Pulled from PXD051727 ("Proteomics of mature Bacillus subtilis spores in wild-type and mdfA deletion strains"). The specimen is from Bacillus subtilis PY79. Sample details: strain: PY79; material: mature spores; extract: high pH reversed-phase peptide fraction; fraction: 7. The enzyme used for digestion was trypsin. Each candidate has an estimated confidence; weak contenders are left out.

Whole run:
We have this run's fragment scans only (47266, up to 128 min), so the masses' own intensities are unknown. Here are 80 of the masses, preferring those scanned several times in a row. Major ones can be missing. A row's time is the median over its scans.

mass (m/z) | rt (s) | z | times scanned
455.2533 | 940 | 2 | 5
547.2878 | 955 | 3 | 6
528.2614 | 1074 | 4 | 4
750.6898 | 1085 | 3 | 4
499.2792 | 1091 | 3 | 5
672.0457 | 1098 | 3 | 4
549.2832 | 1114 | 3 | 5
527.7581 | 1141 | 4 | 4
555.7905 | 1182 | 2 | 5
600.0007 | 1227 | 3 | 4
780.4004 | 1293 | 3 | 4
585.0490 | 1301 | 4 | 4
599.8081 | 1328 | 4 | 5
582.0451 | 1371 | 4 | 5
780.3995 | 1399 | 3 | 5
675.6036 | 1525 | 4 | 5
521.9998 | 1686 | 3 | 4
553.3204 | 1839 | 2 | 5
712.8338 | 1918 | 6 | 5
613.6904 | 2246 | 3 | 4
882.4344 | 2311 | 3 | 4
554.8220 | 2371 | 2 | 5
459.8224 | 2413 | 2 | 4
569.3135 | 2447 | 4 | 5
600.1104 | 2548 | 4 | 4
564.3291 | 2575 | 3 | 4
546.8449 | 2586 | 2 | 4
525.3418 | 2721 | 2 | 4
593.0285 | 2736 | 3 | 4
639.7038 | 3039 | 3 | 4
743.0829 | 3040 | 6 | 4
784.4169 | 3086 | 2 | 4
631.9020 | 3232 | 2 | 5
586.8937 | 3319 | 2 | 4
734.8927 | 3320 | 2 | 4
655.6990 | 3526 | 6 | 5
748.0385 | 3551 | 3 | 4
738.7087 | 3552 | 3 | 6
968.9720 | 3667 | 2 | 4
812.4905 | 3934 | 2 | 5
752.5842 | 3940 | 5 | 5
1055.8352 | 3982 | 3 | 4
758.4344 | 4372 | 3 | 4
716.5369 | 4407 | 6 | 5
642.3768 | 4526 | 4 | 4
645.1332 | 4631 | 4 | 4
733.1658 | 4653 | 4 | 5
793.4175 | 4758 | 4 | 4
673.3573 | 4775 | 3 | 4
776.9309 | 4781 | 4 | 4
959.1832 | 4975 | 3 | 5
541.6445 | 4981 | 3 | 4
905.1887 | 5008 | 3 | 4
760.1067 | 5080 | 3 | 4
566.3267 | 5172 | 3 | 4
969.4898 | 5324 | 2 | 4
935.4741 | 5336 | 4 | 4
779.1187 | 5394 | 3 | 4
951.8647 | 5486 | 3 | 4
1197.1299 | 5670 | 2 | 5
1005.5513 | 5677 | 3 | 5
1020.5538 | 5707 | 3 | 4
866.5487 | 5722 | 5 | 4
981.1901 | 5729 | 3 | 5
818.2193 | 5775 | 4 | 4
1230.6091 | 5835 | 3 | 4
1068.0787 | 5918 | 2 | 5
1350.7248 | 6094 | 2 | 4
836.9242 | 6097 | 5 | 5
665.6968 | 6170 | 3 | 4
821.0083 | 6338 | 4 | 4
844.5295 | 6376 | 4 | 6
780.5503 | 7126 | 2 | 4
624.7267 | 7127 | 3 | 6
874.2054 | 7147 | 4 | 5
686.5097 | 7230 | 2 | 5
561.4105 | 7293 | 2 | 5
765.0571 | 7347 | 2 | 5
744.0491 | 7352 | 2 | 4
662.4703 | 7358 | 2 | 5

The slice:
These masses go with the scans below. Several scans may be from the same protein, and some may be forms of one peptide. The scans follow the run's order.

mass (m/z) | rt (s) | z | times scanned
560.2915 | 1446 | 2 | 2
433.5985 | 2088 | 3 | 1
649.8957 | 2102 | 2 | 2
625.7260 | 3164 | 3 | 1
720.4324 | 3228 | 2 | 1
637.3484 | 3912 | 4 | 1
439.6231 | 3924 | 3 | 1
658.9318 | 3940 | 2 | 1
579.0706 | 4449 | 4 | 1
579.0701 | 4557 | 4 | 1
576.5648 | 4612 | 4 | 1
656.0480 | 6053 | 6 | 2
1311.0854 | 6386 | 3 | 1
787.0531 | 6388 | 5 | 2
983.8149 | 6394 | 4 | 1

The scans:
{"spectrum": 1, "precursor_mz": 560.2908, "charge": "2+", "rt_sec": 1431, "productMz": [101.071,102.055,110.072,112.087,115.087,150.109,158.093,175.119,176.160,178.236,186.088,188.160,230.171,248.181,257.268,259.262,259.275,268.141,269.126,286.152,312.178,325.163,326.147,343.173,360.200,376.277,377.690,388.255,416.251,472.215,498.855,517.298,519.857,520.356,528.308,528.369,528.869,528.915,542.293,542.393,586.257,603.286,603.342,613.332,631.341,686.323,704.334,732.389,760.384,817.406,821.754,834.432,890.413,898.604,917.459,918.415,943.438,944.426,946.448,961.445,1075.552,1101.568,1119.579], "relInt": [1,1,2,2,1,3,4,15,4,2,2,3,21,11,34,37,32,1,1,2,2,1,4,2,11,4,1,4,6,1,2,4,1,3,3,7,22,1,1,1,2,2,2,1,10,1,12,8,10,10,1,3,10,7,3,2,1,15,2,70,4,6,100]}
Fragment matches:
175.12 y1
360.20 y3
603.29 y5
704.33 y6
416.25 b1
517.30 b2
631.34 b3
760.38 b4
817.41 b5
158.09 y1-NH3
286.15 y2-NH3
343.17 y3-NH3
472.22 y4-NH3
586.26 y5-NH3
686.32 y6-H2O
613.33 b3-H2O
388.26 a1
603.34 a3
732.39 a4
1119.58 prec
101.07 immonium Q
102.06 immonium E
112.09 immonium R-NH3
230.17 cleaved tag
Putative peptide: [TMT6plex]-WTNEGQR - confident, 99%
From: Spore coat protein SA (cotSA, P46915)

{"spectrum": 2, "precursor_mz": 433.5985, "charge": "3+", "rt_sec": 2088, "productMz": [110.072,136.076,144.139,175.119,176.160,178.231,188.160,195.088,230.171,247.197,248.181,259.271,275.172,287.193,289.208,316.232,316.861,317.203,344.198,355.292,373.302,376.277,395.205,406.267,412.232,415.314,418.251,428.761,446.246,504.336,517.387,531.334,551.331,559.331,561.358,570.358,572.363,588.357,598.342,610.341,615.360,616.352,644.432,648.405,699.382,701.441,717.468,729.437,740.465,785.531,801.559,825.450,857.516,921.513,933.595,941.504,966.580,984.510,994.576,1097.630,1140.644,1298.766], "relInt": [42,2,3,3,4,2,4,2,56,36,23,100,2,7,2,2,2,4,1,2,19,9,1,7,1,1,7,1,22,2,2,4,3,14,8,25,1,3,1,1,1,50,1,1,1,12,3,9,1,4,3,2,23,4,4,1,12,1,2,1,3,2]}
Fragment matches:
376.28 y1
570.36 y3
740.47 y5
317.20 b1
446.25 b2
559.33 b3
616.35 b4
729.44 b5
598.34 b4-H2O
289.21 a1
418.25 a2
531.33 a3
588.36 a4
701.44 a5
110.07 immonium H
230.17 cleaved tag
Putative peptide: [TMT6plex]-SELGLHGK[TMT6plex] - confident, 98%
From: Spore coat protein SA (cotSA, P46915)

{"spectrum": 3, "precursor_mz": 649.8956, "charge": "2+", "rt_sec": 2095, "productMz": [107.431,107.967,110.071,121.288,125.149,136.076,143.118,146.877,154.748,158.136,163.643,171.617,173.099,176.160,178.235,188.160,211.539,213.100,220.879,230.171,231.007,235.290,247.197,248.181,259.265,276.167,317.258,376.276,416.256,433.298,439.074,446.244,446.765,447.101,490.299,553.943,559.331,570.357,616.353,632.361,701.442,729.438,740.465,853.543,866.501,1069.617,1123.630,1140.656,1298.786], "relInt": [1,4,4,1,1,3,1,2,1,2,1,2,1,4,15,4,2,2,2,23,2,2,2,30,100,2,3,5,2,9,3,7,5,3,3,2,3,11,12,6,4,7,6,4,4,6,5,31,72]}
Same neutral mass as scan 2, in a different charge state and at about the same time. The peaks in common include scan 2's b2, b3, b4, b5, y1, y3 and y5.
Fragment matches:
376.28 y1
433.30 y2
570.36 y3
740.47 y5
853.54 y6
446.24 b2
559.33 b3
616.35 b4
729.44 b5
866.50 b6
701.44 a5
1298.79 prec
110.07 immonium H
230.17 cleaved tag
Putative peptide: [TMT6plex]-SELGLHGK[TMT6plex] - confident, 99%
From: Spore coat protein SA (cotSA, P46915)

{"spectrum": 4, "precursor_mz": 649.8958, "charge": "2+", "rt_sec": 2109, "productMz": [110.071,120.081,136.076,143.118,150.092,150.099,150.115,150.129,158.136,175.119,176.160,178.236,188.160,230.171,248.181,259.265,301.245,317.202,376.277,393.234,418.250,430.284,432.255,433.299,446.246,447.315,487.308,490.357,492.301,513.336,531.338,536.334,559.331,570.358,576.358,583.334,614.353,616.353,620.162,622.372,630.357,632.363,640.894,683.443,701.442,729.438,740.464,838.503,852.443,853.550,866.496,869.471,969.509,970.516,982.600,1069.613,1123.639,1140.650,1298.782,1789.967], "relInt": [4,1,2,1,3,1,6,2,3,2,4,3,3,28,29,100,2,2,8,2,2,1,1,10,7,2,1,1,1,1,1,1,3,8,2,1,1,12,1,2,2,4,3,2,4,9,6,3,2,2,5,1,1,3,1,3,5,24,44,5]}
The same precursor as scan 3 and at about the same time. Recurring here: scan 3's b4, b5, b6, y1, y2, y3, y5 and y6.
Fragment matches:
376.28 y1
433.30 y2
570.36 y3
683.44 y4
740.46 y5
853.55 y6
982.60 y7
317.20 b1
446.25 b2
559.33 b3
616.35 b4
729.44 b5
866.50 b6
418.25 a2
531.34 a3
701.44 a5
838.50 a6
640.89 prec-H2O^2+
1298.78 prec
110.07 immonium H
230.17 cleaved tag
Putative peptide: [TMT6plex]-SELGLHGK[TMT6plex] - confident, 99%
From: Spore coat protein SA (cotSA, P46915)

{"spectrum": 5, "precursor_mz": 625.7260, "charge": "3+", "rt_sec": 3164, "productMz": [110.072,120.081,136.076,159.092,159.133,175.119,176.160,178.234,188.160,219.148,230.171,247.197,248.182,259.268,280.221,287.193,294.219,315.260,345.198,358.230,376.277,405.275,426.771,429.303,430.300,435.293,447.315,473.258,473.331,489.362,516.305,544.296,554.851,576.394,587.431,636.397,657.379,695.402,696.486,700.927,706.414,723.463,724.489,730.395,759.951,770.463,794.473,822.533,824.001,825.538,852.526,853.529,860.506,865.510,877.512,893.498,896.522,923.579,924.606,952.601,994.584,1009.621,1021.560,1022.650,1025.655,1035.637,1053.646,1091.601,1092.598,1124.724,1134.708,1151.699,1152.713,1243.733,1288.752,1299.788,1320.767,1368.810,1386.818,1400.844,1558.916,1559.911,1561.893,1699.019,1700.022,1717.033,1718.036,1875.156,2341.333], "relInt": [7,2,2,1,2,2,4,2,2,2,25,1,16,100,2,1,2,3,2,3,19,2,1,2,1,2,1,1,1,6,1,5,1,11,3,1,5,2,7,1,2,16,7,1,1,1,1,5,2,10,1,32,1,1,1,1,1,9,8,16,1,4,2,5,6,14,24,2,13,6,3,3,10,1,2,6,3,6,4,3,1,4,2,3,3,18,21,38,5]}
Fragment matches:
376.28 y1
489.36 y2
576.39 y3
723.46 y4
822.53 y5
923.58 y6
1022.65 y7
1151.70 y8
1288.75 y9
587.43 b1
294.22 b1^2+
724.49 b2
853.53 b3
952.60 b4
1053.65 b5
1152.71 b6
1299.79 b7
1386.82 b8
1035.64 b5-H2O
1134.71 b6-H2O
1368.81 b8-H2O
825.54 a3
924.61 a4
1025.66 a5
1124.72 a6
110.07 immonium H
120.08 immonium F
230.17 cleaved tag
Putative peptide: [TMT6plex]-K[TMT6plex]HEVTVFSIK[TMT6plex] - confident, 99%
From: Spore coat protein SA (cotSA, P46915)

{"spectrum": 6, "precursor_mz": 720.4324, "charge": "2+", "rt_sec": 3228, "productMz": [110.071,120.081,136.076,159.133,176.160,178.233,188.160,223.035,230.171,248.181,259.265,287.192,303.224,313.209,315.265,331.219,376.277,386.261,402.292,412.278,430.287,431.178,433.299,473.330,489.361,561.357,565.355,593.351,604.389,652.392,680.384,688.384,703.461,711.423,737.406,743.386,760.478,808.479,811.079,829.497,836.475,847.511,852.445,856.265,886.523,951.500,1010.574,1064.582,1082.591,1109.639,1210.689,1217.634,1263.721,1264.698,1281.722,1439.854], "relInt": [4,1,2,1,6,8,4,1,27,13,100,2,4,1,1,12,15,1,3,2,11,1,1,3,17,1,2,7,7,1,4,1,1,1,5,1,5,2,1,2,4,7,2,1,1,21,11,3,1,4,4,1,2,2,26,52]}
Fragment matches:
376.28 y1
489.36 y2
604.39 y3
703.46 y4
760.48 y5
847.51 y6
1010.57 y7
1109.64 y8
331.22 b1
430.29 b2
593.35 b3
680.38 b4
737.41 b5
836.48 b6
951.50 b7
1064.58 b8
829.50 y6-H2O
412.28 b2-H2O
303.22 a1
402.29 a2
565.36 a3
652.39 a4
808.48 a6
711.42 prec-H2O^2+
1439.85 prec
136.08 immonium Y
230.17 cleaved tag
Putative peptide: [TMT6plex]-TVYSGVDLK[TMT6plex] - confident, 99%
From: Spore coat protein SA (cotSA, P46915)

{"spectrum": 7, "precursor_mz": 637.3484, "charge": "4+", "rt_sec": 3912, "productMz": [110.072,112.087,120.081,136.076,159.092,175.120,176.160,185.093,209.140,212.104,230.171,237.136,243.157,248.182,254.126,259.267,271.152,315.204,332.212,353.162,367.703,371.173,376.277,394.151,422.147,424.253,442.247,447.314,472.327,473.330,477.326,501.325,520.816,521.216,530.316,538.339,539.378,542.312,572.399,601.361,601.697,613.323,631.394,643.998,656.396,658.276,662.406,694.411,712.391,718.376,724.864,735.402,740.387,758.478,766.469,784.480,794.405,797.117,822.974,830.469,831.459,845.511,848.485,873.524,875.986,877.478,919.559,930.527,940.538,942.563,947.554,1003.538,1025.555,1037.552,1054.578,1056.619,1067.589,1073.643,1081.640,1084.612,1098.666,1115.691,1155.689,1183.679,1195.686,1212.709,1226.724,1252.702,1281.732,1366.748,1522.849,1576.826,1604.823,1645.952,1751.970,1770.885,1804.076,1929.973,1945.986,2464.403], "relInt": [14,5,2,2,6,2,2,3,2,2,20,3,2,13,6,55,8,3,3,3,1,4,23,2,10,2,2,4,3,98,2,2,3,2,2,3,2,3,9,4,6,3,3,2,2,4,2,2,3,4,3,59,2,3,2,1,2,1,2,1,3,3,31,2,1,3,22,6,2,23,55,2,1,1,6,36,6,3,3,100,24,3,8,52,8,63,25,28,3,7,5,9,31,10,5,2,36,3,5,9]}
Fragment matches:
376.28 y1
473.33 y2
572.40 y3
758.48 y4
845.51 y5
942.56 y6
1098.67 y7
1212.71 y8
1037.55 y15^2+
735.40 b4
848.49 b5
947.55 b6
1084.61 b7
1183.68 b8
724.86 b10^2+
1604.82 b11
1081.64 y7-NH3
1195.69 y8-NH3
718.38 b4-NH3
830.47 b5-H2O
831.46 b5-NH3
930.53 b6-NH3
1067.59 b7-NH3
794.41 b11-NH3^2+
1770.89 b13-H2O
919.56 a6
1056.62 a7
1155.69 a8
1576.83 a11
185.09 PS internal
209.14 VH-CO internal
237.14 VH internal
243.16 NR-CO internal
271.15 NR internal
353.16 PSW-H2O internal
371.17 PSW internal
422.15 C[Trioxidation]NR internal
521.22 VC[Trioxidation]NR internal
110.07 immonium H
112.09 immonium R-NH3
120.08 immonium F
159.09 immonium W
230.17 cleaved tag
Putative peptide: [TMT6plex]-SRFDLVHVC[Trioxidation]NRPSWVPK[TMT6plex] - fairly confident, 90%
From: Spore coat protein SA (cotSA, P46915)

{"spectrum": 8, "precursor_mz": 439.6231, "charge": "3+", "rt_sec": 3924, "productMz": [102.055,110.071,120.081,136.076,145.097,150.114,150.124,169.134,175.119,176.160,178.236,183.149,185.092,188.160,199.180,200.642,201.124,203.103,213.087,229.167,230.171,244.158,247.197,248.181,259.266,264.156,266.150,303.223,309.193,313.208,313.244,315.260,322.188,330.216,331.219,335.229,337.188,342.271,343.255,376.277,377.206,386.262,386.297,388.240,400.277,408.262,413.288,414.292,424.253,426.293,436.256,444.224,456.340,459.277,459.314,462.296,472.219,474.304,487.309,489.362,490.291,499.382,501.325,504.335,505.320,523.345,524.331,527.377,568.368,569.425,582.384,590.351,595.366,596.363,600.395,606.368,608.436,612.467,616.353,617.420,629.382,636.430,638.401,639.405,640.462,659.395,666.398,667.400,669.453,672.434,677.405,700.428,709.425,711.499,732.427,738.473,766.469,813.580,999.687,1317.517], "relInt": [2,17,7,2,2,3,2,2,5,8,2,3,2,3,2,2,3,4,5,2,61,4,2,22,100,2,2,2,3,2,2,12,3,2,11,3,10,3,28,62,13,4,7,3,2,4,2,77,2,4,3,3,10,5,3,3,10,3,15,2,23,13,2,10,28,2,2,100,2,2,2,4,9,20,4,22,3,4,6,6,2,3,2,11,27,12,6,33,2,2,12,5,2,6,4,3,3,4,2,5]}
Fragment matches:
376.28 y1
505.32 y2
606.37 y3
677.41 y4
343.26 b1
414.29 b2
527.38 b3
640.46 b4
711.50 b5
487.31 y2-H2O
244.16 y2-H2O^2+
659.40 y4-H2O
315.26 a1
386.30 a2
499.38 a3
612.47 a4
102.06 immonium E
230.17 cleaved tag
Putative peptide: [TMT6plex]-IALIATEK[TMT6plex] - confident, 99%
From: Spore coat protein SA (cotSA, P46915)

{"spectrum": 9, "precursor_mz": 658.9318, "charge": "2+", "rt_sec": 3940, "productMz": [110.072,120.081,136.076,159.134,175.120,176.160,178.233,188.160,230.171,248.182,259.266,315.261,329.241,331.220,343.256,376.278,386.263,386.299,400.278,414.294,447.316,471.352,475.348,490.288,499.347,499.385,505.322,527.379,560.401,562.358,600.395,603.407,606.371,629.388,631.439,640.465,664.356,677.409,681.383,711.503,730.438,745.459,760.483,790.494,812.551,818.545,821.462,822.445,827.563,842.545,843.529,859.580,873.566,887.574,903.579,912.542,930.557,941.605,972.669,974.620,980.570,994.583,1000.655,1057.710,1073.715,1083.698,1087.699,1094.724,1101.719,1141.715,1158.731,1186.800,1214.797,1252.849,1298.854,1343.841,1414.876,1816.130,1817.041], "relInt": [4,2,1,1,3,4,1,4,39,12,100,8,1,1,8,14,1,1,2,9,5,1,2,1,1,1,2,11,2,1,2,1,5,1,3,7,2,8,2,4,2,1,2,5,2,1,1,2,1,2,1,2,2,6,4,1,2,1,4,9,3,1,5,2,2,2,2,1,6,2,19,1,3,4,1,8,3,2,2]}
The same neutral mass as scan 8, at another charge and at about the same time. Shared peaks include that scan's b2, b3, b4, b5, y1, y2, y3 and y4.
Fragment matches:
376.28 y1
505.32 y2
606.37 y3
677.41 y4
790.49 y5
903.58 y6
974.62 y7
343.26 b1
414.29 b2
527.38 b3
640.47 b4
711.50 b5
812.55 b6
315.26 a1
386.30 a2
499.39 a3
230.17 cleaved tag
Putative peptide: [TMT6plex]-IALIATEK[TMT6plex] - confident, 99%
From: Spore coat protein SA (cotSA, P46915)

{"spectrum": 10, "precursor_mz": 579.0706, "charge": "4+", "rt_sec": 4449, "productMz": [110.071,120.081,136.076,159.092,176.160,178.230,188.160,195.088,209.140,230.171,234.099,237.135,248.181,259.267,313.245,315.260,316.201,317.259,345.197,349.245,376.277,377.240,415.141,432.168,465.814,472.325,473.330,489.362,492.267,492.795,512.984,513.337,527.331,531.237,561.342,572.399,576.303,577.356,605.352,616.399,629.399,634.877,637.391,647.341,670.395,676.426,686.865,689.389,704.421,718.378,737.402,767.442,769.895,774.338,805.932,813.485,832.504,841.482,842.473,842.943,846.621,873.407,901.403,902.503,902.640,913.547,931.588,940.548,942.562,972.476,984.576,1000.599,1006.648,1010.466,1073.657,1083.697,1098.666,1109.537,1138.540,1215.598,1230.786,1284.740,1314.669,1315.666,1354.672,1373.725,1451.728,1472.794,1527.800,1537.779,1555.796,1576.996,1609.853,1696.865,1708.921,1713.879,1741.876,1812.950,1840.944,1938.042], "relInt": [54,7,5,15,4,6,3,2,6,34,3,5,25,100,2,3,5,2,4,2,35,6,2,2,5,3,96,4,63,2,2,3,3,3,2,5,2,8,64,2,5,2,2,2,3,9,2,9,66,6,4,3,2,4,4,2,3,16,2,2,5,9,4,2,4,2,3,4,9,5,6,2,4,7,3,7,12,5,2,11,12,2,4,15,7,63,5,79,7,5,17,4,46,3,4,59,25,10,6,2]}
Compared with scan 7, this peptide measures about 233.11 Da lighter. Recurring here: that scan's y1, y2, y3, y6 and y7.
Fragment matches:
376.28 y1
473.33 y2
572.40 y3
942.56 y6
1098.67 y7
1373.73 y9
1472.79 y10
1609.85 y11
1708.92 y12
377.24 b1
492.27 b2
605.35 b3
704.42 b4
841.48 b5
940.55 b6
1215.60 b8
1555.80 b11
1741.88 b12
1840.94 b13
902.50 y13-H2O^2+
1354.67 b9-NH3
1451.73 b10-NH3
1537.78 b11-H2O
769.90 b11-NH3^2+
349.25 a1
577.36 a3
676.43 a4
813.49 a5
1527.80 a11
1713.88 a12
1812.95 a13
209.14 VH-CO internal
237.14 VH internal
432.17 C[Carbamidomethyl]N[Deamidated]R internal
531.24 VC[Carbamidomethyl]N[Deamidated]R internal
110.07 immonium H
120.08 immonium F
159.09 immonium W
230.17 cleaved tag
Putative peptide: [TMT6plex]-FDLVHVC[Carbamidomethyl]N[Deamidated]RPSWVPK[TMT6plex] - confident, 99%
From: Spore coat protein SA (cotSA, P46915)

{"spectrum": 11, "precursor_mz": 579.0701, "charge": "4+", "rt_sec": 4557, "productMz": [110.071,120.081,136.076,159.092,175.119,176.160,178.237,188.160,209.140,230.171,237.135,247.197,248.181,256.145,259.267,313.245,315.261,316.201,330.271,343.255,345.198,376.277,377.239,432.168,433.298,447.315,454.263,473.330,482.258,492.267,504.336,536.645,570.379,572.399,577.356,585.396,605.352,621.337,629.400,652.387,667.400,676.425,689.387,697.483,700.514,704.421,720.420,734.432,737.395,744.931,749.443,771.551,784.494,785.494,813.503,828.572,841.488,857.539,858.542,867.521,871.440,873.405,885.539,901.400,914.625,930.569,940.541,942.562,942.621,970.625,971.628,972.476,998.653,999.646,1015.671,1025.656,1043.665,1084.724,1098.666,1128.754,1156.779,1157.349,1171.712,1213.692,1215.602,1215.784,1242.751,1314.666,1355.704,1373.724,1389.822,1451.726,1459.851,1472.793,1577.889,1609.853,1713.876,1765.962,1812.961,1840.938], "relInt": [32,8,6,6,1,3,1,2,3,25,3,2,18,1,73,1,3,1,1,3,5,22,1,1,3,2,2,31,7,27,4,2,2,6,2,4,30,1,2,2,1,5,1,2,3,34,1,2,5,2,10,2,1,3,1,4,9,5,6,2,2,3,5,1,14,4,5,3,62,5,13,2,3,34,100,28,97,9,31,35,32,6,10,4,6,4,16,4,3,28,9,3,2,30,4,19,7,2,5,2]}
The same precursor as scan 10, but 2 min later. Recurring here: scan 10's y1, y2, y3, y6, y7, y9, y10 and y11.
Fragment matches:
376.28 y1
473.33 y2
572.40 y3
942.56 y6
1098.67 y7
1213.69 y8
1373.72 y9
1472.79 y10
1609.85 y11
377.24 b1
492.27 b2
605.35 b3
704.42 b4
940.54 b6
1215.60 b8
871.44 b12^2+
1840.94 b13
1355.70 y9-H2O
1451.73 b10-NH3
577.36 a3
676.43 a4
432.17 C[Carbamidomethyl]N[Deamidated]R internal
110.07 immonium H
120.08 immonium F
159.09 immonium W
230.17 cleaved tag
Putative peptide: [TMT6plex]-FDLVHVC[Carbamidomethyl]N[Deamidated]RPSWVPK[TMT6plex] - confident, 99%
From: Spore coat protein SA (cotSA, P46915)

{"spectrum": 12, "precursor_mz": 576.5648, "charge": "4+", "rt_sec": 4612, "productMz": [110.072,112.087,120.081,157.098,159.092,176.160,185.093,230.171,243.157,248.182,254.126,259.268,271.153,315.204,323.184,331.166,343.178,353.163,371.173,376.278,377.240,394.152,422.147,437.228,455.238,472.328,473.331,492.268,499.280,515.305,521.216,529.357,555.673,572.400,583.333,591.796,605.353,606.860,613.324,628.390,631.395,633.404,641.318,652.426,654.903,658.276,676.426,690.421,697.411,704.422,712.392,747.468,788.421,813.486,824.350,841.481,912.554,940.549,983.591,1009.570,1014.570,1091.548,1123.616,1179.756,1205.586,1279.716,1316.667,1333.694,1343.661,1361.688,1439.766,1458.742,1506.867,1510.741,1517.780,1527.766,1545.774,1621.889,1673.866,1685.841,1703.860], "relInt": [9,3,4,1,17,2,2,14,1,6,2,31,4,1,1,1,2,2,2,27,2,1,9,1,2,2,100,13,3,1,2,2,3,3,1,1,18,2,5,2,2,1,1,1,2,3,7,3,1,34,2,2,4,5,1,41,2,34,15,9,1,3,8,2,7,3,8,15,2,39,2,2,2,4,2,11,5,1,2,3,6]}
Compared with scan 7, this peptide measures about 243.13 Da lighter. The peaks in common include that scan's y1, y2 and y3. Moved by the same mass: scan 7's b4 to 492.27 (b2 here), b5 to 605.35 (b3 here), b6 to 704.42 (b4 here), b7 to 841.48 (b5 here), b8 to 940.55 (b6 here).
Fragment matches:
376.28 y1
473.33 y2
572.40 y3
606.86 y8^2+
455.24 y9^3+
377.24 b1
492.27 b2
605.35 b3
704.42 b4
841.48 b5
940.55 b6
1091.55 b7
1205.59 b8
1361.69 b9
1458.74 b10
1545.77 b11
1527.77 b11-H2O
676.43 a4
813.49 a5
912.55 a6
1333.69 a9
1517.78 a11
157.10 PS-CO internal
185.09 PS internal
243.16 NR-CO internal
271.15 NR internal
353.16 PSW-H2O internal
371.17 PSW internal
422.15 C[Trioxidation]NR internal
521.22 VC[Trioxidation]NR internal
110.07 immonium H
112.09 immonium R-NH3
120.08 immonium F
159.09 immonium W
230.17 cleaved tag
Putative peptide: [TMT6plex]-FDLVHVC[Trioxidation]NRPSWVPK[TMT6plex] - fairly confident, 90%
From: Spore coat protein SA (cotSA, P46915)

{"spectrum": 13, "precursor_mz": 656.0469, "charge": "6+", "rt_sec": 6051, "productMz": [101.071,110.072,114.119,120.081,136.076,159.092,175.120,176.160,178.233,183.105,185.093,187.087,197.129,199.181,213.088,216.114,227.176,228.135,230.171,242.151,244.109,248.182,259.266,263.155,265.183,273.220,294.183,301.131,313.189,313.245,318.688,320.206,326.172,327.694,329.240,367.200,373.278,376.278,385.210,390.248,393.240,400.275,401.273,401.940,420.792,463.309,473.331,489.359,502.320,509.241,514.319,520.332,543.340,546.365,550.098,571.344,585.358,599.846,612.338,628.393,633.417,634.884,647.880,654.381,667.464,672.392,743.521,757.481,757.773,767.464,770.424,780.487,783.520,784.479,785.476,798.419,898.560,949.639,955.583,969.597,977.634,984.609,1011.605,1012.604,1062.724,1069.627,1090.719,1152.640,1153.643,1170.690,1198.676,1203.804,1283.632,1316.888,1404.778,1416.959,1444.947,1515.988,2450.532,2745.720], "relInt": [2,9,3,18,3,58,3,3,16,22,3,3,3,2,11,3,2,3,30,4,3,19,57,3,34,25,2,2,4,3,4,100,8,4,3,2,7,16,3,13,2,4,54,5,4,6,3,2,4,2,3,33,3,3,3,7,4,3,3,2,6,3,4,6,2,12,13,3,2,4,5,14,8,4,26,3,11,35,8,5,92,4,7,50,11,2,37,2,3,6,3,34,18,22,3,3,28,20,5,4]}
Fragment matches:
376.28 y1
463.31 y2
520.33 y3
633.42 y4
780.49 y5
329.24 b1
743.52 b3
420.79 b4^2+
977.63 b5
1090.72 b6
1203.80 b7
401.94 b7^3+
1316.89 b8
1444.95 b9
1515.99 b10
502.32 y3-H2O
1404.78 y11-CH4SO
949.64 a5
1062.72 a6
1416.96 a9
313.19 LQA internal
326.17 LPD internal
509.24 IEEH internal
101.07 immonium Q
110.07 immonium H
120.08 immonium F
230.17 cleaved tag
Putative peptide: [TMT6plex]-VK[TMT6plex]GPHILLQALPDIIEEHPDVMM[Oxidation]VFIGSK[TMT6plex] picked at isotope +1 - tentative, 55%; else [TMT6plex]-VK[TMT6plex]GPHILLQALPDIIEEHPDVM[Oxidation]MVFIGSK[TMT6plex] picked at isotope +1 - tentative, 40%
From: Spore coat protein SA (cotSA, P46915)

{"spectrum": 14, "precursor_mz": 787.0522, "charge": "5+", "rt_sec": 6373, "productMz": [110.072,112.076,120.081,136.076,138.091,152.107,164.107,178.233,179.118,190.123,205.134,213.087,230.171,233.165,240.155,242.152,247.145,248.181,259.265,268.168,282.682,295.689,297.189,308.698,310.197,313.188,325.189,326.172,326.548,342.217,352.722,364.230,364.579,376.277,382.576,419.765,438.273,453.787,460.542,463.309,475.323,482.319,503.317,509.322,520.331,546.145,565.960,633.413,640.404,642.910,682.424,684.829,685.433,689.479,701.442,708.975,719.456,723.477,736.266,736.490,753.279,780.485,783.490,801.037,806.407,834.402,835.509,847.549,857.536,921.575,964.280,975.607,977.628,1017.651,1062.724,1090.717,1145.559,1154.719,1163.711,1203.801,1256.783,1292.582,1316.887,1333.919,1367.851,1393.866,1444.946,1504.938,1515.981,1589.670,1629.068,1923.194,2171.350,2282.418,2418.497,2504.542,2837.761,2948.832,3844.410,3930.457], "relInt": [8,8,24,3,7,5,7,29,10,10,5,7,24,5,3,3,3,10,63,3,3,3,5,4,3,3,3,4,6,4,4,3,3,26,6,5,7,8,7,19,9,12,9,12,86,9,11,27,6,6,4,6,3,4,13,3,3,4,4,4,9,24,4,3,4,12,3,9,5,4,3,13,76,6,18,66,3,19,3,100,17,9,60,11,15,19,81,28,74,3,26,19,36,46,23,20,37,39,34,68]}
Fragment matches:
376.28 y1
463.31 y2
520.33 y3
633.41 y4
780.49 y5
977.63 b5
326.55 b5^3+
1090.72 b6
1203.80 b7
1316.89 b8
1444.95 b9
482.32 b9^3+
1515.98 b10
1629.07 b11
308.70 y4-NH3^2+
1062.72 a6
213.09 PD internal
242.15 LQ internal
247.15 VF internal
313.19 LQA internal
326.17 LPD internal
110.07 immonium H
120.08 immonium F
230.17 cleaved tag
Putative peptide: [TMT6plex]-VK[TMT6plex]GPHILLQALPDIIEEHPDVMM[Oxidation]VFIGSK[TMT6plex] picked at isotope +1 - tentative, 60%; else [TMT6plex]-VK[TMT6plex]GPHILLQALPDIIEEHPDVM[Oxidation]MVFIGSK[TMT6plex] picked at isotope +1 - doubtful, 30%
From: Spore coat protein SA (cotSA, P46915)

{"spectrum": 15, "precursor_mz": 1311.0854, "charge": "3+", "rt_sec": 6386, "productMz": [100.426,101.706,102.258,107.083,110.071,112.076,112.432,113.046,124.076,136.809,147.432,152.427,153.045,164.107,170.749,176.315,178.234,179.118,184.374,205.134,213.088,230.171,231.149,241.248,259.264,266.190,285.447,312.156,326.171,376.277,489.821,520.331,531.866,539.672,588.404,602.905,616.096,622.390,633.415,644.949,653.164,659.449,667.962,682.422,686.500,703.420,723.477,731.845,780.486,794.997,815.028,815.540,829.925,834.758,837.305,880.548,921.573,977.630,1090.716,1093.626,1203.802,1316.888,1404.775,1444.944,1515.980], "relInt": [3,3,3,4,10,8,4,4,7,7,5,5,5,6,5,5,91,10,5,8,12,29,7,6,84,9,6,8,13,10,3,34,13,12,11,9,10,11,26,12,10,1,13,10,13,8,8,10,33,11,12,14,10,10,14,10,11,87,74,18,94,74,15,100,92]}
Fragment matches:
376.28 y1
520.33 y3
633.42 y4
780.49 y5
686.50 b2
977.63 b5
1090.72 b6
1203.80 b7
1316.89 b8
1444.94 b9
1515.98 b10
1093.63 y8-CH4SO
1404.78 y11-CH4SO
213.09 PD internal
312.16 PDV internal
326.17 LPD internal
110.07 immonium H
230.17 cleaved tag
Putative peptide: [TMT6plex]-VK[TMT6plex]GPHILLQALPDIIEEHPDVM[Oxidation]MVFIGSK[TMT6plex] picked at isotope +1 - tentative, 55%; else [TMT6plex]-VK[TMT6plex]GPHILLQALPDIIEEHPDVMM[Oxidation]VFIGSK[TMT6plex] picked at isotope +1 - doubtful, 35%
From: Spore coat protein SA (cotSA, P46915)

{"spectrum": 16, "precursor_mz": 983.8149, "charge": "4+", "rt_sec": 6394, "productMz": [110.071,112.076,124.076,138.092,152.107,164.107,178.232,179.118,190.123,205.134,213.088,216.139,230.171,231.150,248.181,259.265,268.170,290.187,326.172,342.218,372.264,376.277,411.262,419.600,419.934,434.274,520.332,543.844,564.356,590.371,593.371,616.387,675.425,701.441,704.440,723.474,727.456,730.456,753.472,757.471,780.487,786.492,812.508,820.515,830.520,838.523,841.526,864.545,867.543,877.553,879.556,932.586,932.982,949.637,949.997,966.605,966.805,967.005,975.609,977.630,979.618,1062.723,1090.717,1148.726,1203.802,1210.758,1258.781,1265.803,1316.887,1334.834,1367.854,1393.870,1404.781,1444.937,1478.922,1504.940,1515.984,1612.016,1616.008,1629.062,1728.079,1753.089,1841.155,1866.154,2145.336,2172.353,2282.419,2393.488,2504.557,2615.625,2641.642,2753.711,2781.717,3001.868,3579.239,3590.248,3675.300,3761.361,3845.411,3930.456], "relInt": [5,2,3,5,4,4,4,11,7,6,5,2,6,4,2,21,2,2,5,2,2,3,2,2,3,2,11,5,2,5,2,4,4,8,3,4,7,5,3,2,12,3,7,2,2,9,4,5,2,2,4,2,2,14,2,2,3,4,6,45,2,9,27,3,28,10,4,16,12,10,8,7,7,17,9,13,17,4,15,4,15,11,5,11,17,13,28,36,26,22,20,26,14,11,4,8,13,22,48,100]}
Fragment matches:
376.28 y1
520.33 y3
780.49 y5
879.56 y6
372.26 b3^2+
977.63 b5
1090.72 b6
1203.80 b7
1316.89 b8
1444.94 b9
1515.98 b10
1629.06 b11
1841.16 b13
616.39 y4-NH3
1404.78 y11-CH4SO
949.64 a5
1062.72 a6
326.17 LPD internal
110.07 immonium H
230.17 cleaved tag
Putative peptide: [TMT6plex]-VK[TMT6plex]GPHILLQALPDIIEEHPDVMM[Oxidation]VFIGSK[TMT6plex] picked at isotope +2 - tentative, 50%; else [TMT6plex]-VK[TMT6plex]GPHILLQALPDIIEEHPDVM[Oxidation]MVFIGSK[TMT6plex] picked at isotope +2 - tentative, 40%
From: Spore coat protein SA (cotSA, P46915)

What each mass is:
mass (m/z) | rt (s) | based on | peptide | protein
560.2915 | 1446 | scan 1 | [TMT6plex]-WTNEGQR | cotSA
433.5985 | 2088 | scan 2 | [TMT6plex]-SELGLHGK[TMT6plex] | cotSA
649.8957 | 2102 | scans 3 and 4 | [TMT6plex]-SELGLHGK[TMT6plex] | cotSA
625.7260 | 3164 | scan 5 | [TMT6plex]-K[TMT6plex]HEVTVFSIK[TMT6plex] | cotSA
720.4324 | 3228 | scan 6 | [TMT6plex]-TVYSGVDLK[TMT6plex] | cotSA
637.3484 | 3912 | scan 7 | [TMT6plex]-SRFDLVHVC[Trioxidation]NRPSWVPK[TMT6plex] | cotSA
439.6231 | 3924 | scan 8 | [TMT6plex]-IALIATEK[TMT6plex] | cotSA
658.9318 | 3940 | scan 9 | [TMT6plex]-IALIATEK[TMT6plex] | cotSA
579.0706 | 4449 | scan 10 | [TMT6plex]-FDLVHVC[Carbamidomethyl]N[Deamidated]RPSWVPK[TMT6plex] | cotSA
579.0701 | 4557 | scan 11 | [TMT6plex]-FDLVHVC[Carbamidomethyl]N[Deamidated]RPSWVPK[TMT6plex] | cotSA
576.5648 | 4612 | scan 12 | [TMT6plex]-FDLVHVC[Trioxidation]NRPSWVPK[TMT6plex] | cotSA
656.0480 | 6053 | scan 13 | [TMT6plex]-VK[TMT6plex]GPHILLQALPDIIEEHPDVMM[Oxidation]VFIGSK[TMT6plex] picked at isotope +1 (site uncertain) | cotSA
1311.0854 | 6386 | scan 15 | [TMT6plex]-VK[TMT6plex]GPHILLQALPDIIEEHPDVM[Oxidation]MVFIGSK[TMT6plex] picked at isotope +1 (site uncertain) | cotSA
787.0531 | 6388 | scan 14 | [TMT6plex]-VK[TMT6plex]GPHILLQALPDIIEEHPDVMM[Oxidation]VFIGSK[TMT6plex] picked at isotope +1 (site uncertain) | cotSA
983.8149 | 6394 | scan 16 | [TMT6plex]-VK[TMT6plex]GPHILLQALPDIIEEHPDVMM[Oxidation]VFIGSK[TMT6plex] picked at isotope +2 (site uncertain) | cotSA

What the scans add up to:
- Scans 1, 2, 3, 4, 5, 6, 7, 8, 9, 10, 11, 12, 13, 14, 15 and 16: 8 peptides of Spore coat protein SA (cotSA, P46915). These scans cover residues 3-10, 35-44, 78-94, 157-165, 171-177, 184-191 and 203-231 of its 377 residues.